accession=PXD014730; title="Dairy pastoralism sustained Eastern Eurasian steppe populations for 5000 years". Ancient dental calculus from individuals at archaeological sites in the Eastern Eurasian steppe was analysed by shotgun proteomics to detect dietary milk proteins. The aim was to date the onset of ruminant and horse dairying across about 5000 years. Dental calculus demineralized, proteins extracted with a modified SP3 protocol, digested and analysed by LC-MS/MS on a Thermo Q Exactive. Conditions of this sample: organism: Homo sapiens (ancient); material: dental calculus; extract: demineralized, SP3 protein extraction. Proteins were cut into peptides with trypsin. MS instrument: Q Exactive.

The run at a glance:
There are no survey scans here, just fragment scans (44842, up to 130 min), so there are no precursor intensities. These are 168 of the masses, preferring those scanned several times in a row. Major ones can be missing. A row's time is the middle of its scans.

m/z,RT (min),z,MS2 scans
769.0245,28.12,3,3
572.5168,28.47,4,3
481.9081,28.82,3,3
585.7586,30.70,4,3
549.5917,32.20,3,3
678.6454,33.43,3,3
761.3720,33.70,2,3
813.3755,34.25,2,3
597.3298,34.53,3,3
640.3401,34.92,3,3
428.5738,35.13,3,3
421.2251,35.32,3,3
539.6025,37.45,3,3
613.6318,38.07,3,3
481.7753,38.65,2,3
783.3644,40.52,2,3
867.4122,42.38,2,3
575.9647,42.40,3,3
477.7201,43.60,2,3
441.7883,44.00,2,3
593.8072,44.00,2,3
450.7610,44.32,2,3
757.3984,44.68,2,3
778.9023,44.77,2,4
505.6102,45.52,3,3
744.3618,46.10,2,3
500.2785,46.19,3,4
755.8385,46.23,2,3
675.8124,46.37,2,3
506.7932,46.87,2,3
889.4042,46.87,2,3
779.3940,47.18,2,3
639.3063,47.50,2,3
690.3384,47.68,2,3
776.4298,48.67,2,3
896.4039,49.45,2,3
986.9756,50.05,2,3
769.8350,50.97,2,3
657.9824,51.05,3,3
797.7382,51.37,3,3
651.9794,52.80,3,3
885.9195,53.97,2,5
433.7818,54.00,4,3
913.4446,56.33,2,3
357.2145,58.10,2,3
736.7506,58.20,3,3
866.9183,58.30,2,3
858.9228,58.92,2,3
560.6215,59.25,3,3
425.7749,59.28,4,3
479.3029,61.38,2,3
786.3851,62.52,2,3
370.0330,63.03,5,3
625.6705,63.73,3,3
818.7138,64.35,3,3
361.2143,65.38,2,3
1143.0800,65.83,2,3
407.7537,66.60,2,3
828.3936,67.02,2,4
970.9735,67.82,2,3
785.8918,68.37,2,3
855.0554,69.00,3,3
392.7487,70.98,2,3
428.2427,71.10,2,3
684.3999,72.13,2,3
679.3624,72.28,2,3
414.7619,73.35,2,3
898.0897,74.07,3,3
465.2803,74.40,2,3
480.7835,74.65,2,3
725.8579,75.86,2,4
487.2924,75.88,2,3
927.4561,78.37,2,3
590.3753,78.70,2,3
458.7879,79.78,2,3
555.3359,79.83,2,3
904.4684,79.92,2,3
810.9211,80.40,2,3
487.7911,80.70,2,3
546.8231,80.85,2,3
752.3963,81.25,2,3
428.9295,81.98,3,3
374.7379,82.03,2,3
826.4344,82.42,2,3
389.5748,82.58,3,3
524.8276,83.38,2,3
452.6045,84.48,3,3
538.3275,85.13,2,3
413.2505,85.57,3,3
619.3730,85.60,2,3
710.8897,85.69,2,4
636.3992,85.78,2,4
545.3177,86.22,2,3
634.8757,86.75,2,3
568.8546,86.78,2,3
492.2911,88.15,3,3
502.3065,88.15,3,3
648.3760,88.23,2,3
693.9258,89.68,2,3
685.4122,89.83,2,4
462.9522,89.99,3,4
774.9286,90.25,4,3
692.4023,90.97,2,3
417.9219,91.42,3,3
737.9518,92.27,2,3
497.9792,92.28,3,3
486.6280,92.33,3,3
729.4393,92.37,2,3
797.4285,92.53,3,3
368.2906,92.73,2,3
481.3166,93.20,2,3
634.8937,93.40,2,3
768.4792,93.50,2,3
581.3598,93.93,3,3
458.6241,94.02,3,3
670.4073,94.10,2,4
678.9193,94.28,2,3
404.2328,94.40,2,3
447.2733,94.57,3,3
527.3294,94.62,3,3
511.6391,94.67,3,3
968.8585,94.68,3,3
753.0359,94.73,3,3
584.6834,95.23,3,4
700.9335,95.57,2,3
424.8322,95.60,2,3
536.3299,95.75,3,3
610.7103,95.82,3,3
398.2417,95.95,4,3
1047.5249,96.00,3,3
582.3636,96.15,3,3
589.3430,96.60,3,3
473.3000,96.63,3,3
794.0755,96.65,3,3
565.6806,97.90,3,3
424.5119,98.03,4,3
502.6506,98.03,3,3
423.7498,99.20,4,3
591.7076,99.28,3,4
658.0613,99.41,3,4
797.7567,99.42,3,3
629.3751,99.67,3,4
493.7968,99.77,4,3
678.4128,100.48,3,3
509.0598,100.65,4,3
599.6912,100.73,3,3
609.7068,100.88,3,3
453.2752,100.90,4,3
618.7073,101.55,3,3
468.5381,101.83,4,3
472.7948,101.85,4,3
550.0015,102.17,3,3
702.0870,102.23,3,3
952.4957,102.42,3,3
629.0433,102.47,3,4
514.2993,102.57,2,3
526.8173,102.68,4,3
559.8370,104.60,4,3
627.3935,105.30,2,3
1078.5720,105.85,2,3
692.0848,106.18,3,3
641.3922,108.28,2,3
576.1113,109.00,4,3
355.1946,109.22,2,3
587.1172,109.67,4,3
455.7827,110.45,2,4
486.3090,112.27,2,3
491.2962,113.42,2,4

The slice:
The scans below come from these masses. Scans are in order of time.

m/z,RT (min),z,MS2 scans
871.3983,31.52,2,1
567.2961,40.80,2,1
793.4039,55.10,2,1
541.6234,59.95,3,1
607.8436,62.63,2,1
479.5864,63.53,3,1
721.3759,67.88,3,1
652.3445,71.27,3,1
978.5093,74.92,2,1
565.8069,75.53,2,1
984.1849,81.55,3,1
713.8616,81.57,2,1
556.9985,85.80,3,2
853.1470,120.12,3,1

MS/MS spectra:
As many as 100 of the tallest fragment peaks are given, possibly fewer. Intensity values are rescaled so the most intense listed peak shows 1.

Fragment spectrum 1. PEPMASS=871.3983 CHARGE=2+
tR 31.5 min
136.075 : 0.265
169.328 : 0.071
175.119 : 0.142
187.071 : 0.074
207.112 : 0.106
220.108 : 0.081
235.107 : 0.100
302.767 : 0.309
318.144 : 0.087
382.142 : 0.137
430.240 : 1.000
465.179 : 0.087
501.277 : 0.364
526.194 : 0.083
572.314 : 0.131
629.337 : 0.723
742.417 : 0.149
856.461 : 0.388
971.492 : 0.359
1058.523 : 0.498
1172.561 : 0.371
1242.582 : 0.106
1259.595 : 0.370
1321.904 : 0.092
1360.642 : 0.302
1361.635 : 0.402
Annotation: 175.119 -> y1 +R | 430.240 -> y4 +PSA | 501.277 -> y5 +A | 572.314 -> y6 +A | 629.337 -> y7 +G | 742.417 -> y8 +L | 856.461 -> y9 +N | 971.492 -> y10 +D | 1058.523 -> y11 +S | 1172.561 -> y12 +N | 1259.595 -> y13 +S | 1360.642 -> y14 +T | 235.107 -> b2 +YA | 382.142 -> b3 +M(ox) | 318.144 -> b3-64 | 465.179 -> b4-18 | 207.112 -> a2 | 136.075 -> Y immonium | 1361.635 -> y14 iso1
Putative peptide: YAM(ox)TSNSDNLGAAPSAR
Est. probability: 0.99
Other candidates: none close

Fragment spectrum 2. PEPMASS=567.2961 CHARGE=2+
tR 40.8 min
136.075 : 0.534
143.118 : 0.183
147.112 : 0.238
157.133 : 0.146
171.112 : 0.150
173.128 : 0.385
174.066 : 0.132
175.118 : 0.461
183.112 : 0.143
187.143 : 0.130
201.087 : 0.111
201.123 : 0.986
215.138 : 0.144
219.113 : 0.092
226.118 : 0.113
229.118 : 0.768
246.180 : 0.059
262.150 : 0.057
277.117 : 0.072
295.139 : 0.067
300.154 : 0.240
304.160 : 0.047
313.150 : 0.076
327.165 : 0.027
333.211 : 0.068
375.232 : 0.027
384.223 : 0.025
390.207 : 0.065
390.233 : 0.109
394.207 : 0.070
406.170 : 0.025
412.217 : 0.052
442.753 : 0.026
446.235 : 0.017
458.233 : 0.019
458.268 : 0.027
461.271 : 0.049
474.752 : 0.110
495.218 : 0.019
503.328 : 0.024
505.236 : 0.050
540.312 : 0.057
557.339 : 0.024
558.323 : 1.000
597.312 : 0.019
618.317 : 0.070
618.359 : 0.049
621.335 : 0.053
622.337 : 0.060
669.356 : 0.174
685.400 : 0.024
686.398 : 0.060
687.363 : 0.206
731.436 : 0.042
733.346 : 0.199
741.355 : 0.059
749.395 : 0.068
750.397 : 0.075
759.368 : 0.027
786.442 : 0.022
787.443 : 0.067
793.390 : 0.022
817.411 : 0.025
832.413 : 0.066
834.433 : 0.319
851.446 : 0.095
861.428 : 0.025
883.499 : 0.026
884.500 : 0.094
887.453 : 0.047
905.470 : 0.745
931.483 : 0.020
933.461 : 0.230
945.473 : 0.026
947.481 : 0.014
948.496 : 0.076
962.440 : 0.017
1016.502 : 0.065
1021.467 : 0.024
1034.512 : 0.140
Annotation: 147.112 -> y1 +K | 246.180 -> y2 +V | 333.211 -> y3 +S | 390.233 -> y4 +G | 461.271 -> y5 +A | 558.323 -> y6 +P | 687.363 -> y7 +E | 834.433 -> y8 +F | 905.470 -> y9 +A | 1034.512 -> y10 +E | 229.118 -> b2 +VE | 300.154 -> b3 +A | 540.312 -> y6-18 | 669.356 -> y7-18 | 817.411 -> y8-17 | 887.453 -> y9-18 | 1016.502 -> y10-18 | 201.123 -> a2 | 201.087 -> internal EA | 219.113 -> internal AF | 226.118 -> internal PAG | 277.117 -> internal FE | 313.150 -> internal PAGS | 412.217 -> internal PAGSV
Putative peptide: VEAFEPAGSVK
Est. probability: 0.99
Other candidates: none close

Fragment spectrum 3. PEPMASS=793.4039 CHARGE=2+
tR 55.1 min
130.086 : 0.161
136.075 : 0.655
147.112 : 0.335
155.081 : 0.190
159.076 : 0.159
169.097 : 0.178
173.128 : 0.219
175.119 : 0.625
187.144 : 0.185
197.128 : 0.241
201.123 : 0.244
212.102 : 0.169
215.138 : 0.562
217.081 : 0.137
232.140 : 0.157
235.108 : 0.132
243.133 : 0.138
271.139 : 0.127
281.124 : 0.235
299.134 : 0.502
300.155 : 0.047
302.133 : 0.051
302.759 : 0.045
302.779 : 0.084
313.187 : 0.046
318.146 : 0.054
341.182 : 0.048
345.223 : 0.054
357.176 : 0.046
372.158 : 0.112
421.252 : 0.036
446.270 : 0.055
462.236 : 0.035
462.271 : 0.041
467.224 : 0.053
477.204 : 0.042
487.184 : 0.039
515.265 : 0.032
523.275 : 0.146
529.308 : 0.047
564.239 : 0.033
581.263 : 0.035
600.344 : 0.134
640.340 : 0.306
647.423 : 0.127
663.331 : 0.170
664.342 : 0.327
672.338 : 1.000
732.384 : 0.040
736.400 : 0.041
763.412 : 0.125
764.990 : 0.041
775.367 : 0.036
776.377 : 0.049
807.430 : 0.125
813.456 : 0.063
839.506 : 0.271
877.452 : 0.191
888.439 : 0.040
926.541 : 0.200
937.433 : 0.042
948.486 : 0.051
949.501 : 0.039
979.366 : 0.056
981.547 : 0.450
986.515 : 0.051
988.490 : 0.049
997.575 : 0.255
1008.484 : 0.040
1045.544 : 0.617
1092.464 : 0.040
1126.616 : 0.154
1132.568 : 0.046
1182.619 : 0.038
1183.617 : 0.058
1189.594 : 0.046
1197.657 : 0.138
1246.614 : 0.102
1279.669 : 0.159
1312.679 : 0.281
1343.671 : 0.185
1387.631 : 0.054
Annotation: 175.119 -> y1 +R | 232.140 -> y2 +G | 345.223 -> y3 +L | 446.270 -> y4 +T | 664.342 -> y6 +AM(ox) | 763.412 -> y7 +V | 877.452 -> y8 +N | 948.486 -> y9 +A | 1045.544 -> y10 +P | 523.275 -> y10^2 | 1132.568 -> y11 +S | 1189.594 -> y12 +G | 1246.614 -> y13 +G | 1343.671 -> y14 +P | 672.338 -> y14^2 | 243.133 -> b2 +EI | 529.308 -> y5-64 | 600.344 -> y6-64 | 813.456 -> y8-64 | 981.547 -> y10-64 | 1182.619 -> y13-64 | 1279.669 -> y14-64 | 640.340 -> y14-64^2 | 663.331 -> y14-18^2 | 215.138 -> a2 | 212.102 -> internal PGG | 299.134 -> internal PGGS | 318.146 -> internal VAM(ox) | 467.224 -> internal PGGSPA
Putative peptide: EIPGGSPANVAM(ox)TLGR
Est. probability: 0.99
Other candidates: none close

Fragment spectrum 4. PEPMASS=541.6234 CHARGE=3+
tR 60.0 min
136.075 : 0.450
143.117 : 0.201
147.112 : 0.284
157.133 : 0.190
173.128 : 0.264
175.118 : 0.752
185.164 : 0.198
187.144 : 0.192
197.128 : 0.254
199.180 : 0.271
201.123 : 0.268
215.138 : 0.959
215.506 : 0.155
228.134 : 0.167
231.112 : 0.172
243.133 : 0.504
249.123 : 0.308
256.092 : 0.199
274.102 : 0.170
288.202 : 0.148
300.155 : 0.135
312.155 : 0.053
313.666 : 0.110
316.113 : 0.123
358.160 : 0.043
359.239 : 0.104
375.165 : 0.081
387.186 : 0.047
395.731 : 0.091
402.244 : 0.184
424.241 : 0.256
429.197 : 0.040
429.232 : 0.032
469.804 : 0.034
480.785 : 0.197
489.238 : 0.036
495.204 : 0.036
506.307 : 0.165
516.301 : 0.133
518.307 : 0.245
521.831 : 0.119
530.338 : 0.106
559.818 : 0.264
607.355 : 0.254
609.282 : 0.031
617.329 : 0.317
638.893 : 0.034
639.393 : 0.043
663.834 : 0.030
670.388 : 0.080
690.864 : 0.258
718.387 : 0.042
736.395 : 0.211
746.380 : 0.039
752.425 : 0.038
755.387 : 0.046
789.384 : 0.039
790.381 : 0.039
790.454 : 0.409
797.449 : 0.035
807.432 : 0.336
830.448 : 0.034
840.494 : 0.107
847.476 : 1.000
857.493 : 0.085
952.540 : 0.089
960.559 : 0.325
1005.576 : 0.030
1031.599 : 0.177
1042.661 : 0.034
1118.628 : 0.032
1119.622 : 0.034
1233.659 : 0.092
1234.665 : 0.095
Annotation: 175.118 -> y1 +R | 288.202 -> y2 +L | 402.244 -> y4 +GG | 530.338 -> y5 +K | 790.454 -> y7 +PY | 395.731 -> y7^2 | 847.476 -> y8 +G | 424.241 -> y8^2 | 960.559 -> y9 +L | 480.785 -> y9^2 | 1031.599 -> y10 +A | 516.301 -> y10^2 | 1118.628 -> y11 +S | 559.818 -> y11^2 | 1233.659 -> y12 +N(deam) | 617.329 -> y12^2 | 690.864 -> y13^2 +F | 755.387 -> y14^2 +E | 243.133 -> b2 +IE | 830.448 -> y8-17 | 746.380 -> y14-18^2 | 215.138 -> a2 | 228.134 -> internal GGL | 256.092 -> internal N(deam)SA-18 | 274.102 -> internal N(deam)SA | 387.186 -> internal N(deam)SAL | 136.075 -> Y immonium | 1119.622 -> y11 iso1 | 1234.665 -> y12 iso1
Putative peptide: IEFN(deam)SALGPYKGGLR
Est. probability: 0.99
Other candidates: none close

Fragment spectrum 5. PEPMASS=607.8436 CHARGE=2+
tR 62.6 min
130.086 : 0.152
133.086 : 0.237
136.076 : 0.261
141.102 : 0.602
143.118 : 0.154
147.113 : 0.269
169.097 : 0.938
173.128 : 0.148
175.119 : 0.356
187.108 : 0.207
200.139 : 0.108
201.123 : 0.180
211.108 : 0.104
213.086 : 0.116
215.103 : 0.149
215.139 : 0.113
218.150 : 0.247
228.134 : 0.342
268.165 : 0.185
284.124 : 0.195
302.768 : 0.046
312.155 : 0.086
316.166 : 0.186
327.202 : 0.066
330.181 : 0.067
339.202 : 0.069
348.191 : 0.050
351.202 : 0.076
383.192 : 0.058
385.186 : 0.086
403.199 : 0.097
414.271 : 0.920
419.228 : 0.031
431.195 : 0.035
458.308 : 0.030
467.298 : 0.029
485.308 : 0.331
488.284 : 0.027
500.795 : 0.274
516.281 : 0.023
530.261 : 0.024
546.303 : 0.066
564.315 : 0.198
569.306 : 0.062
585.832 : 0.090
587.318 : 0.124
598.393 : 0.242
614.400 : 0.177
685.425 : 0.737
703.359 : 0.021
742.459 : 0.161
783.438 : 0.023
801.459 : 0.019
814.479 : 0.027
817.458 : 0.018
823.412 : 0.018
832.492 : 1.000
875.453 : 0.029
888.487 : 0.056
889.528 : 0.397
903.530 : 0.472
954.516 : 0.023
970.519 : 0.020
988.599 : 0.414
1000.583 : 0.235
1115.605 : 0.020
Annotation: 147.113 -> y1 +K | 218.150 -> y2 +A | 414.271 -> y4 +PV | 485.308 -> y5 +A | 598.393 -> y6 +L | 685.425 -> y7 +S | 832.492 -> y8 +F | 903.530 -> y9 +A | 1000.583 -> y10 +P | 500.795 -> y10^2 | 1115.605 -> y11 +D | 215.103 -> b2 +VD | 312.155 -> b3 +P | 383.192 -> b4 +A | 530.261 -> b5 +F | 130.086 -> y1-17 | 200.139 -> y2-18 | 201.123 -> y2-17 | 814.479 -> y8-18 | 187.108 -> a2 | 141.102 -> internal PA-28 | 169.097 -> internal PA | 213.086 -> internal DP | 268.165 -> internal APV | 284.124 -> internal DPA | 316.166 -> internal PAF | 330.181 -> internal FSL-18 | 339.202 -> internal APVA | 348.191 -> internal FSL | 403.199 -> internal PAFS | 419.228 -> internal AFSL | 431.195 -> internal DPAF | 516.281 -> internal PAFSL | 587.318 -> internal PAFSLA
Putative peptide: VDPAFSLAPVAK
Est. probability: 0.99
Other candidates: none close

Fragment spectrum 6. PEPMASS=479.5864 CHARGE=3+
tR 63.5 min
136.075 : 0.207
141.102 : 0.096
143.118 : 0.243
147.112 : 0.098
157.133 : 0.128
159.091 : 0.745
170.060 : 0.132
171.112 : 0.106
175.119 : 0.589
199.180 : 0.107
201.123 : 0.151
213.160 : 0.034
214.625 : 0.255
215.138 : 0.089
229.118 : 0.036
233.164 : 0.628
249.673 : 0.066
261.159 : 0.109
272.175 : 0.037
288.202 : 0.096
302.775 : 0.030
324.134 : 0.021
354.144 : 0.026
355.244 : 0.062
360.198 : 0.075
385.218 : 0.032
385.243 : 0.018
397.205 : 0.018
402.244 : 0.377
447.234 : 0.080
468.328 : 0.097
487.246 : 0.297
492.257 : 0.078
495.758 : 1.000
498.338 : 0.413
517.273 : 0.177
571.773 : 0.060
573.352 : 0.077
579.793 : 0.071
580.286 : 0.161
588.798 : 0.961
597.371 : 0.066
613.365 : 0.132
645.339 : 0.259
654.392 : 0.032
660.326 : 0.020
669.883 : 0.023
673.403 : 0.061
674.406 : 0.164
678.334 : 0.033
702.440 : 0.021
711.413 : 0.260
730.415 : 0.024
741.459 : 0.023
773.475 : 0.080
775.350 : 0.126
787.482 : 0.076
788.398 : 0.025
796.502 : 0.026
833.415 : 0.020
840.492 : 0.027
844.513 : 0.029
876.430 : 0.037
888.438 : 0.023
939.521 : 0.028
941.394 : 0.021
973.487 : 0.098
Annotation: 175.119 -> y1 +R | 288.202 -> y2 +L | 402.244 -> y3 +N | 517.273 -> y4 +D | 495.758 -> y8^2 | 588.798 -> y9^2 +W | 645.339 -> y10^2 +L | 261.159 -> b2 +FL | 447.234 -> b3 +W | 385.218 -> y3-17 | 876.430 -> y7-17 | 973.487 -> y8-17 | 487.246 -> y8-17^2 | 579.793 -> y9-18^2 | 580.286 -> y9-17^2 | 233.164 -> a2 | 136.075 -> Y immonium | 159.091 -> W immonium
Putative peptide: FLWPGYRDNLR
Est. probability: 0.99
Other candidates: none close

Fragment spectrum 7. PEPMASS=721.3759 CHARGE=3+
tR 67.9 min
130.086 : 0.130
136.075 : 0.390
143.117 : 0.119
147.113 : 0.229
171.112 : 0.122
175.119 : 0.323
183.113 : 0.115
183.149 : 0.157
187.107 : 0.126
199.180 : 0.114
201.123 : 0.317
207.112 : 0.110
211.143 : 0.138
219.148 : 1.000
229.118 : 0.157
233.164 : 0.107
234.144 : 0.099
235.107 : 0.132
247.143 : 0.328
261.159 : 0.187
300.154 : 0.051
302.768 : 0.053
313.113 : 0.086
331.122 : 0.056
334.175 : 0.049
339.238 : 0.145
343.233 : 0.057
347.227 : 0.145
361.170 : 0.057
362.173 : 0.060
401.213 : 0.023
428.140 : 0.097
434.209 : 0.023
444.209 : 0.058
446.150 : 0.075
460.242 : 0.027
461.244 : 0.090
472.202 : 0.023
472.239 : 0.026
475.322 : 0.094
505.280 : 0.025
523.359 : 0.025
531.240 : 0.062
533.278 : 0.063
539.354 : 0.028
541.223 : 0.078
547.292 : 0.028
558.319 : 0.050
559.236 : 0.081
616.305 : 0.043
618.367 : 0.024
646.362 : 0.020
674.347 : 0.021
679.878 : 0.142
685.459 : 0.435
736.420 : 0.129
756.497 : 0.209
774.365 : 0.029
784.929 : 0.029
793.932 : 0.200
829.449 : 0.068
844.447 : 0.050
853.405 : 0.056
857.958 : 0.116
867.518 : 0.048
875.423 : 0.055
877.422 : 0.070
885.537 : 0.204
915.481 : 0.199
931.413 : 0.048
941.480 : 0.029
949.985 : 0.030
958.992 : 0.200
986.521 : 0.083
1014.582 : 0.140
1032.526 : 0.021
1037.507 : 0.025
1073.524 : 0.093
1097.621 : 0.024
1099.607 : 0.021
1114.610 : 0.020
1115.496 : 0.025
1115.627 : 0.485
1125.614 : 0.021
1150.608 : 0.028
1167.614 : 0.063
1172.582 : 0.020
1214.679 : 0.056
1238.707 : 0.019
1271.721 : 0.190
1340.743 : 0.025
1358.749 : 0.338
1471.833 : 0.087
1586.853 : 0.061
Annotation: 147.113 -> y1 +K | 234.144 -> y2 +S | 347.227 -> y3 +L | 475.322 -> y4 +K | 685.459 -> y6 +PL | 343.233 -> y6^2 | 756.497 -> y7 +A | 885.537 -> y8 +E | 1014.582 -> y9 +E | 1115.627 -> y10 +T | 558.319 -> y10^2 | 1271.721 -> y12 +GV | 1358.749 -> y13 +S | 679.878 -> y13^2 | 1471.833 -> y14 +L | 736.420 -> y14^2 | 1586.853 -> y15 +D | 793.932 -> y15^2 | 829.449 -> y16^2 +A | 857.958 -> y17^2 +G | 247.143 -> b2 +VF | 334.175 -> b3 +S | 130.086 -> y1-17 | 1097.621 -> y10-18 | 1340.743 -> y13-18 | 784.929 -> y15-18^2 | 949.985 -> y19-17^2 | 931.413 -> b10-17 | 219.148 -> a2 | 183.113 -> internal LS-18 | 183.149 -> internal PL-28 | 201.123 -> internal LS | 207.112 -> internal FS-28 | 211.143 -> internal PL | 229.118 -> internal DL | 235.107 -> internal FS | 300.154 -> internal ADL | 339.238 -> internal PLK | 539.354 -> internal PLKLS
Putative peptide: VFSNGADLSGVTEEAPLKLSK
Est. probability: 0.90
Other candidates: none close

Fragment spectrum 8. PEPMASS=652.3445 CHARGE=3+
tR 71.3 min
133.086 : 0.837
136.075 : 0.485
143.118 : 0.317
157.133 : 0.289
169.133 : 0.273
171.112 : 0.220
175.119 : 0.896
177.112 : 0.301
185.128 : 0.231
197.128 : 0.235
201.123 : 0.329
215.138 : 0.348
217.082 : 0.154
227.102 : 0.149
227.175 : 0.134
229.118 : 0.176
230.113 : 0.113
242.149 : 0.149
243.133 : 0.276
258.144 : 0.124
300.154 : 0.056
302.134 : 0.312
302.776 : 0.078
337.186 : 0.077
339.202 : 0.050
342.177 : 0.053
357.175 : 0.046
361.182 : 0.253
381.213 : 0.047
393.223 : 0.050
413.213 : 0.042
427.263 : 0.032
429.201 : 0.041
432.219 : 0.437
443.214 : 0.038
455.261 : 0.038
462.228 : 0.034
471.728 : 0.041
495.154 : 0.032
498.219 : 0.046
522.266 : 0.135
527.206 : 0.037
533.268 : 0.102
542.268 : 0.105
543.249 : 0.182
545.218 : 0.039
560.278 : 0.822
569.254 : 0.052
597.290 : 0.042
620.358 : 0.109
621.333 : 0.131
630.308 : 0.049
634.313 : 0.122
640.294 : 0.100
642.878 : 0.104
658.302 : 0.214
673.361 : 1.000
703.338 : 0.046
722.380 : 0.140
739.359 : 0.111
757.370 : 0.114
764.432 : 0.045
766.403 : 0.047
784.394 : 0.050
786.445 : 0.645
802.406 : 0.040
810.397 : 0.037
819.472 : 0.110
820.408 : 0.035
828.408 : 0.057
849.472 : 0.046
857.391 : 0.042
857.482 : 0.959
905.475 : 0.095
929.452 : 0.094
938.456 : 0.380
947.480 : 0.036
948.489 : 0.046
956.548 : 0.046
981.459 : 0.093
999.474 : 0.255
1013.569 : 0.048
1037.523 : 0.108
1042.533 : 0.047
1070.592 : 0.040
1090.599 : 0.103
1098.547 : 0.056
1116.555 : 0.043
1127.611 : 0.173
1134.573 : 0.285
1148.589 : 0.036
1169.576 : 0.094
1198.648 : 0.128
Annotation: 175.119 -> y1 +R | 361.182 -> y3 +AD | 432.219 -> y4 +A | 560.278 -> y5 +Q | 673.361 -> y6 +I | 337.186 -> y6^2 | 786.445 -> y7 +L | 857.482 -> y8 +A | 956.548 -> y9 +V | 1013.569 -> y10 +G | 1070.592 -> y11 +G | 1127.611 -> y12 +G | 1198.648 -> y13 +A | 230.113 -> b3 +AAS | 545.218 -> b6 +EEG | 658.302 -> b7 +L | 757.370 -> b8 +V | 828.408 -> b9 +A | 999.474 -> b12 +GGG | 1098.547 -> b13 +V | 1169.576 -> b14 +A | 542.268 -> y5-18 | 543.249 -> y5-17 | 527.206 -> b6-18 | 640.294 -> b7-18 | 739.359 -> b8-18 | 810.397 -> b9-18 | 981.459 -> b12-18 | 630.308 -> a7 | 143.118 -> internal GL-28 | 157.133 -> internal AL-28 | 171.112 -> internal GL | 185.128 -> internal AL | 217.082 -> internal SE | 227.175 -> internal LI | 242.149 -> internal IQ | 300.154 -> internal EGL
Putative peptide: AASEEGLVAGGGVALIQAADR
Est. probability: 0.99
Other candidates: none close

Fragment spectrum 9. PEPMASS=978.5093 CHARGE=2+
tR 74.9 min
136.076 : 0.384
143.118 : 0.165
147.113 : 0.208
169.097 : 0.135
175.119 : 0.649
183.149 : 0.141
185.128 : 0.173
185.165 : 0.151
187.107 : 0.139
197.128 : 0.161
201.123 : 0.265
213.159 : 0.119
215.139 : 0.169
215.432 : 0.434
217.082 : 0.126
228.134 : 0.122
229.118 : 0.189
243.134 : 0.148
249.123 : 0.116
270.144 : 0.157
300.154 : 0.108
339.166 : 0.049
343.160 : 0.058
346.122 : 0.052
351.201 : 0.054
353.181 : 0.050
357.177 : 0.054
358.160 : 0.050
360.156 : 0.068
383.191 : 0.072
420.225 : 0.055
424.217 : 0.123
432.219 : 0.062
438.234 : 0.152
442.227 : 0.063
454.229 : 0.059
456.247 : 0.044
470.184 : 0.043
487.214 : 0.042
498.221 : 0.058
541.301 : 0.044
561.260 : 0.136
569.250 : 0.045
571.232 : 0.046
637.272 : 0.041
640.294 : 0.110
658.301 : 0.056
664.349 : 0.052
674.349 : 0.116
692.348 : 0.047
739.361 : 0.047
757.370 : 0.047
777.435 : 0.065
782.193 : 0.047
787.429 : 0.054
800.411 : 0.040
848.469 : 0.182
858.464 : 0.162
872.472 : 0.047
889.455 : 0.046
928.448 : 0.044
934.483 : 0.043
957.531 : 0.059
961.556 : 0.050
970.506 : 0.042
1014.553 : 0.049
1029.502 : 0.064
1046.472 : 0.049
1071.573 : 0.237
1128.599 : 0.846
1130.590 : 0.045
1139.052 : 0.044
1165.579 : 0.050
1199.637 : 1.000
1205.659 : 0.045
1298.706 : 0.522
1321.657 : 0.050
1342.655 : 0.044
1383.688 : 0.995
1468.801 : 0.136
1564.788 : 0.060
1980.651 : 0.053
Compared with scan 8, the neutral mass is about 0.99 Da heavier. The peaks in common include that scan's b7, b8, y1 and y4. Moved by the same mass: scan 8's y5 to 561.260, y6 to 674.349, y7 to 787.429, y8 to 858.464, y9 to 957.531.
Annotation: 175.119 -> y1 +R | 432.219 -> y4 +AAD | 561.260 -> y5 +Q(deam) | 674.349 -> y6 +I | 787.429 -> y7 +L | 858.464 -> y8 +A | 957.531 -> y9 +V | 1014.553 -> y10 +G | 1071.573 -> y11 +G | 1128.599 -> y12 +G | 1199.637 -> y13 +A | 1298.706 -> y14 +V | 1468.801 -> y16 +GL | 658.301 -> b7 | 757.370 -> b8 +V | 470.184 -> b5-18 | 640.294 -> b7-18 | 739.361 -> b8-18 | 228.134 -> internal VAG | 300.154 -> internal EGL | 346.122 -> internal SEE
Putative peptide: AASEEGLVAGGGVALIQ(deam)AADR
Est. probability: 0.99
Other candidates: none close

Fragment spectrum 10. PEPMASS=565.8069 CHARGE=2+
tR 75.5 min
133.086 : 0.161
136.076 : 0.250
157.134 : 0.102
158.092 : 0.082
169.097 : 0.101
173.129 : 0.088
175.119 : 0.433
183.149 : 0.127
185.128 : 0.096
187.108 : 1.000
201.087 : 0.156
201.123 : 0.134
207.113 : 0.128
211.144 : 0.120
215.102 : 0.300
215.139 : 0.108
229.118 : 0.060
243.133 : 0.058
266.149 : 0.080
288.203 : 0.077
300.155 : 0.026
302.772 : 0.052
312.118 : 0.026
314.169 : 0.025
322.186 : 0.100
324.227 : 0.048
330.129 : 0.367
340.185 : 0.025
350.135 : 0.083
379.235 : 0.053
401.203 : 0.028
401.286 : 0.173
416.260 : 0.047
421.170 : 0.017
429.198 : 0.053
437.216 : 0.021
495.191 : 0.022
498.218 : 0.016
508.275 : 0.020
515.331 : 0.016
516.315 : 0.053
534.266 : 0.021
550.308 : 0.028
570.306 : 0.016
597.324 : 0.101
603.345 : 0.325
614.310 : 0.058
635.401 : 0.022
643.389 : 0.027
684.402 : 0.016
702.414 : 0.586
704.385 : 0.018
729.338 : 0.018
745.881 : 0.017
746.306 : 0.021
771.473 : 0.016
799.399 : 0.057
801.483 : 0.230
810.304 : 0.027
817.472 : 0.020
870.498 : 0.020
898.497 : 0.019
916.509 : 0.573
Annotation: 175.119 -> y1 +R | 288.203 -> y2 +L | 401.286 -> y3 +L | 516.315 -> y4 +D | 603.345 -> y5 +S | 702.414 -> y6 +V | 801.483 -> y7 +V | 916.509 -> y8 +D | 215.102 -> b2 +DV | 330.129 -> b3 +D | 429.198 -> b4 +V | 158.092 -> y1-17 | 684.402 -> y6-18 | 898.497 -> y8-18 | 312.118 -> b3-18 | 187.108 -> a2 | 401.203 -> a4 | 201.123 -> internal DL-28 | 229.118 -> internal DL | 314.169 -> internal VDV
Putative peptide: DVDVVSDLLR
Est. probability: 0.99
Other candidates: none close

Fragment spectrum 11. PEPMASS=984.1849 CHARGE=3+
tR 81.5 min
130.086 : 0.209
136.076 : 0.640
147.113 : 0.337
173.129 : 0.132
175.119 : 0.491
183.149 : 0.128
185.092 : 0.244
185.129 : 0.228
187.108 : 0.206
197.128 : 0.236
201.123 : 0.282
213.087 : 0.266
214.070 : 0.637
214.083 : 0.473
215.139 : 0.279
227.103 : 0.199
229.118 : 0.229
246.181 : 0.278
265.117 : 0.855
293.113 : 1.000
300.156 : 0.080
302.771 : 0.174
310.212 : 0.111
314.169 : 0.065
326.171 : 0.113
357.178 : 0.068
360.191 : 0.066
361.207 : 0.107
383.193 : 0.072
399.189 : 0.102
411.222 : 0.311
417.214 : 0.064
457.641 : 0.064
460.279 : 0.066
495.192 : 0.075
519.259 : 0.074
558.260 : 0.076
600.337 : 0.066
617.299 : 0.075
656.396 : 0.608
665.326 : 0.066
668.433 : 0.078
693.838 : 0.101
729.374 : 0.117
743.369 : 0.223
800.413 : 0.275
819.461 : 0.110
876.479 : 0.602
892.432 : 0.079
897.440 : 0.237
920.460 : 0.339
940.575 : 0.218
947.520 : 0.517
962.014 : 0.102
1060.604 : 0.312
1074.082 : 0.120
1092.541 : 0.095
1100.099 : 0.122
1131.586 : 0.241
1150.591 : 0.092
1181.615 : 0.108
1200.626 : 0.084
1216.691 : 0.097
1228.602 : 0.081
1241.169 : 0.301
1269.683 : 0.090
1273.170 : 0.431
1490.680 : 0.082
Annotation: 147.113 -> y1 +K | 246.181 -> y2 +V | 361.207 -> y3 +D | 460.279 -> y4 +V | 656.396 -> y6 +PV | 819.461 -> y7 +Y | 876.479 -> y8 +G | 947.520 -> y9 +A | 1060.604 -> y10 +L | 1216.691 -> y12 +GV | 1074.082 -> y21^2 | 1131.586 -> y22^2 +D | 1273.170 -> y25^2 +PSV | 293.113 -> b2 +EY | 130.086 -> y1-17 | 600.337 -> y12-17^2 | 1241.169 -> y25-64^2 | 265.117 -> a2 | 185.092 -> internal PS | 185.129 -> internal LA | 187.108 -> internal SV | 197.128 -> internal PV | 215.139 -> internal LT | 314.169 -> internal VVD | 360.191 -> internal YPV | 399.189 -> internal PSVD | 411.222 -> internal PVVD | 417.214 -> internal GYPV | 136.076 -> Y immonium
Putative peptide: EYIPSVDAGVRDAM(ox)LTGVLAGYPVVDVK
Est. probability: 0.99
Other candidates: none close

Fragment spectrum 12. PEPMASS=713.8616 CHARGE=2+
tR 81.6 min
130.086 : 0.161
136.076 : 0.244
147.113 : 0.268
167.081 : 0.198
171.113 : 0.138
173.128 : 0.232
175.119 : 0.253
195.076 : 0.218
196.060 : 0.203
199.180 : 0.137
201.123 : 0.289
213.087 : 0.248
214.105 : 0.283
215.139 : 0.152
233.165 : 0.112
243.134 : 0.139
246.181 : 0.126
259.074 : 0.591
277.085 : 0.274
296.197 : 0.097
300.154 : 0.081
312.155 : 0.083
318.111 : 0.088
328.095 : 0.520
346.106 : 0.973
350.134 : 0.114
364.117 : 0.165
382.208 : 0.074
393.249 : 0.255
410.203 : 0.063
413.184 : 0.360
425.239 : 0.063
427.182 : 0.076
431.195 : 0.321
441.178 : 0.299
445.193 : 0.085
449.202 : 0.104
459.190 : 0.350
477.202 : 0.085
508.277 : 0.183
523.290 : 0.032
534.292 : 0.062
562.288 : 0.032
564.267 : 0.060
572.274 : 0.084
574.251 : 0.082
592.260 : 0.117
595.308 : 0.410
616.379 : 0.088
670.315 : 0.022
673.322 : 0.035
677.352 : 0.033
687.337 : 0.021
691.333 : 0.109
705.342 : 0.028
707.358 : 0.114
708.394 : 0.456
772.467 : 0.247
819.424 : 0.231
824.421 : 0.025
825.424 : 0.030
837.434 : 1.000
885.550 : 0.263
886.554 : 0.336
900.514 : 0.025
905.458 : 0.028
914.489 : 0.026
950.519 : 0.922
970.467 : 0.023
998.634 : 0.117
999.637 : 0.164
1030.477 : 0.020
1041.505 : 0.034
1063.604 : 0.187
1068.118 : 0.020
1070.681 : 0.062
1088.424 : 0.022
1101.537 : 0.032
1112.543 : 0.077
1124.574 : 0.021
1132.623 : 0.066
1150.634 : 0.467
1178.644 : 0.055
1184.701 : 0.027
Annotation: 147.113 -> y1 +K | 246.181 -> y2 +V | 393.249 -> y3 +F | 508.277 -> y4 +D | 595.308 -> y5 +S | 708.394 -> y6 +L | 837.434 -> y7 +E | 950.519 -> y8 +I | 1063.604 -> y9 +L | 1150.634 -> y10 +S | 277.085 -> b2 +EM(ox) | 364.117 -> b3 +S | 477.202 -> b4 +L | 130.086 -> y1-17 | 819.424 -> y7-18 | 1132.623 -> y10-18 | 213.087 -> b2-64 | 259.074 -> b2-18 | 346.106 -> b3-18 | 459.190 -> b4-18 | 572.274 -> b5-18 | 970.467 -> b9-64 | 705.342 -> parent-17^2 | 173.128 -> internal SL-28 | 201.123 -> internal SL | 215.139 -> internal IE-28 | 243.134 -> internal IE | 350.134 -> internal SDF | 445.193 -> internal ELSD | 449.202 -> internal SDFV
Putative peptide: EM(ox)SLIELSDFVK
Est. probability: 0.99
Other candidates: none close
Probable co-eluting peptide: LGANAILGVSLAVAR, 2+, precursor 712.93. Ions: 171.113 -> b2 | 175.119 -> y1 | 616.379 -> y6 | 772.467 -> y8 | 885.550 -> y9 | 998.634 -> y10

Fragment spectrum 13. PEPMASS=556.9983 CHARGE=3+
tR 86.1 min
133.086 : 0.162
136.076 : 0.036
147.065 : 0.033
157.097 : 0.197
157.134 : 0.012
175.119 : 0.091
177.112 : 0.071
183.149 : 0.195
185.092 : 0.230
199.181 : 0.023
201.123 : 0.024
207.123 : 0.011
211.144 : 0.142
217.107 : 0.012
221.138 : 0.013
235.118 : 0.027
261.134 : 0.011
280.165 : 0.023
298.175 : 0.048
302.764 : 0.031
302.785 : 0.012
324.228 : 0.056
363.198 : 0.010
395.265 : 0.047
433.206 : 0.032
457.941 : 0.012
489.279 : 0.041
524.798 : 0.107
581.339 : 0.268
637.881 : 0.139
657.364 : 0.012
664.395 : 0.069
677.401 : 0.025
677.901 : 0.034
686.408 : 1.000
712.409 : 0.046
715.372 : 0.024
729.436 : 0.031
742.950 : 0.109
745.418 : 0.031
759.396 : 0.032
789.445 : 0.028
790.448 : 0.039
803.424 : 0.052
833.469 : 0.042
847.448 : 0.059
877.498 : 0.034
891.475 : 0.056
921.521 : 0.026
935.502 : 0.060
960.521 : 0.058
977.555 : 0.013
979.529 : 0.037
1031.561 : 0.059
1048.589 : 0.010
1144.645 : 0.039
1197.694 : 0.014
Annotation: 175.119 -> y1 +R | 363.198 -> y3 +ST | 729.436 -> y6 +PLR | 977.555 -> y8 +FT | 489.279 -> y8^2 | 1048.589 -> y9 +A | 524.798 -> y9^2 | 581.339 -> y10^2 +L | 637.881 -> y11^2 +L | 686.408 -> y12^2 +P | 457.941 -> y12^3 | 742.950 -> y13^2 +L | 185.092 -> b2 +SP | 298.175 -> b3 +L | 712.409 -> y6-17 | 960.521 -> y8-17 | 1031.561 -> y9-17 | 1144.645 -> y10-17 | 677.401 -> y12-18^2 | 677.901 -> y12-17^2 | 280.165 -> b3-18 | 157.097 -> a2 | 183.149 -> internal PL-28 | 211.144 -> internal PL | 324.228 -> internal LPL | 395.265 -> internal PLLA
Putative peptide: SPLPLLAFTPLRSTR
Est. probability: 0.99
Other candidates: none close

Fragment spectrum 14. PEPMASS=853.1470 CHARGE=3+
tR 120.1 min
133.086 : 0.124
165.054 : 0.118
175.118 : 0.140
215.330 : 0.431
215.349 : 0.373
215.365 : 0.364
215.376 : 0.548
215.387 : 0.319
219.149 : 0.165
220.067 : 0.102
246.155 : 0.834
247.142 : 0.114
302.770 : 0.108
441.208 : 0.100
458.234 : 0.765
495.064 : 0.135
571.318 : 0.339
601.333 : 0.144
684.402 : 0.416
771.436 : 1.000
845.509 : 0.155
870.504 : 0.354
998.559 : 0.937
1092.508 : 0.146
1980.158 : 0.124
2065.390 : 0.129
Annotation: 175.118 -> y1 +R | 246.155 -> y2 +A | 458.234 -> y4 +PD | 571.318 -> y5 +I | 684.402 -> y6 +L | 771.436 -> y7 +S | 870.504 -> y8 +V | 998.559 -> y10 +GA | 247.142 -> b2 +VF | 845.509 -> b8 | 441.208 -> y4-17 | 601.333 -> b6-18 | 219.149 -> a2
Putative peptide: VFTGLTLLDTIQGTVGAVSLIPDAR
Est. probability: 0.90
Other candidates: none close

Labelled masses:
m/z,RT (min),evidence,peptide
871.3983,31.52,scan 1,YAM(ox)TSNSDNLGAAPSAR
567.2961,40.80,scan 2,VEAFEPAGSVK
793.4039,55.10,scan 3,EIPGGSPANVAM(ox)TLGR
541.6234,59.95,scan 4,IEFN(deam)SALGPYKGGLR
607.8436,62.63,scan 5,VDPAFSLAPVAK
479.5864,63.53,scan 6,FLWPGYRDNLR
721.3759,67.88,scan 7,VFSNGADLSGVTEEAPLKLSK
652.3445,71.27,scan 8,AASEEGLVAGGGVALIQAADR
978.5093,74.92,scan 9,AASEEGLVAGGGVALIQ(deam)AADR
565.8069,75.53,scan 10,DVDVVSDLLR
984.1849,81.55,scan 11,EYIPSVDAGVRDAM(ox)LTGVLAGYPVVDVK
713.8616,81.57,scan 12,EM(ox)SLIELSDFVK
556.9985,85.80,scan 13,SPLPLLAFTPLRSTR
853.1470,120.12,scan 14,VFTGLTLLDTIQGTVGAVSLIPDAR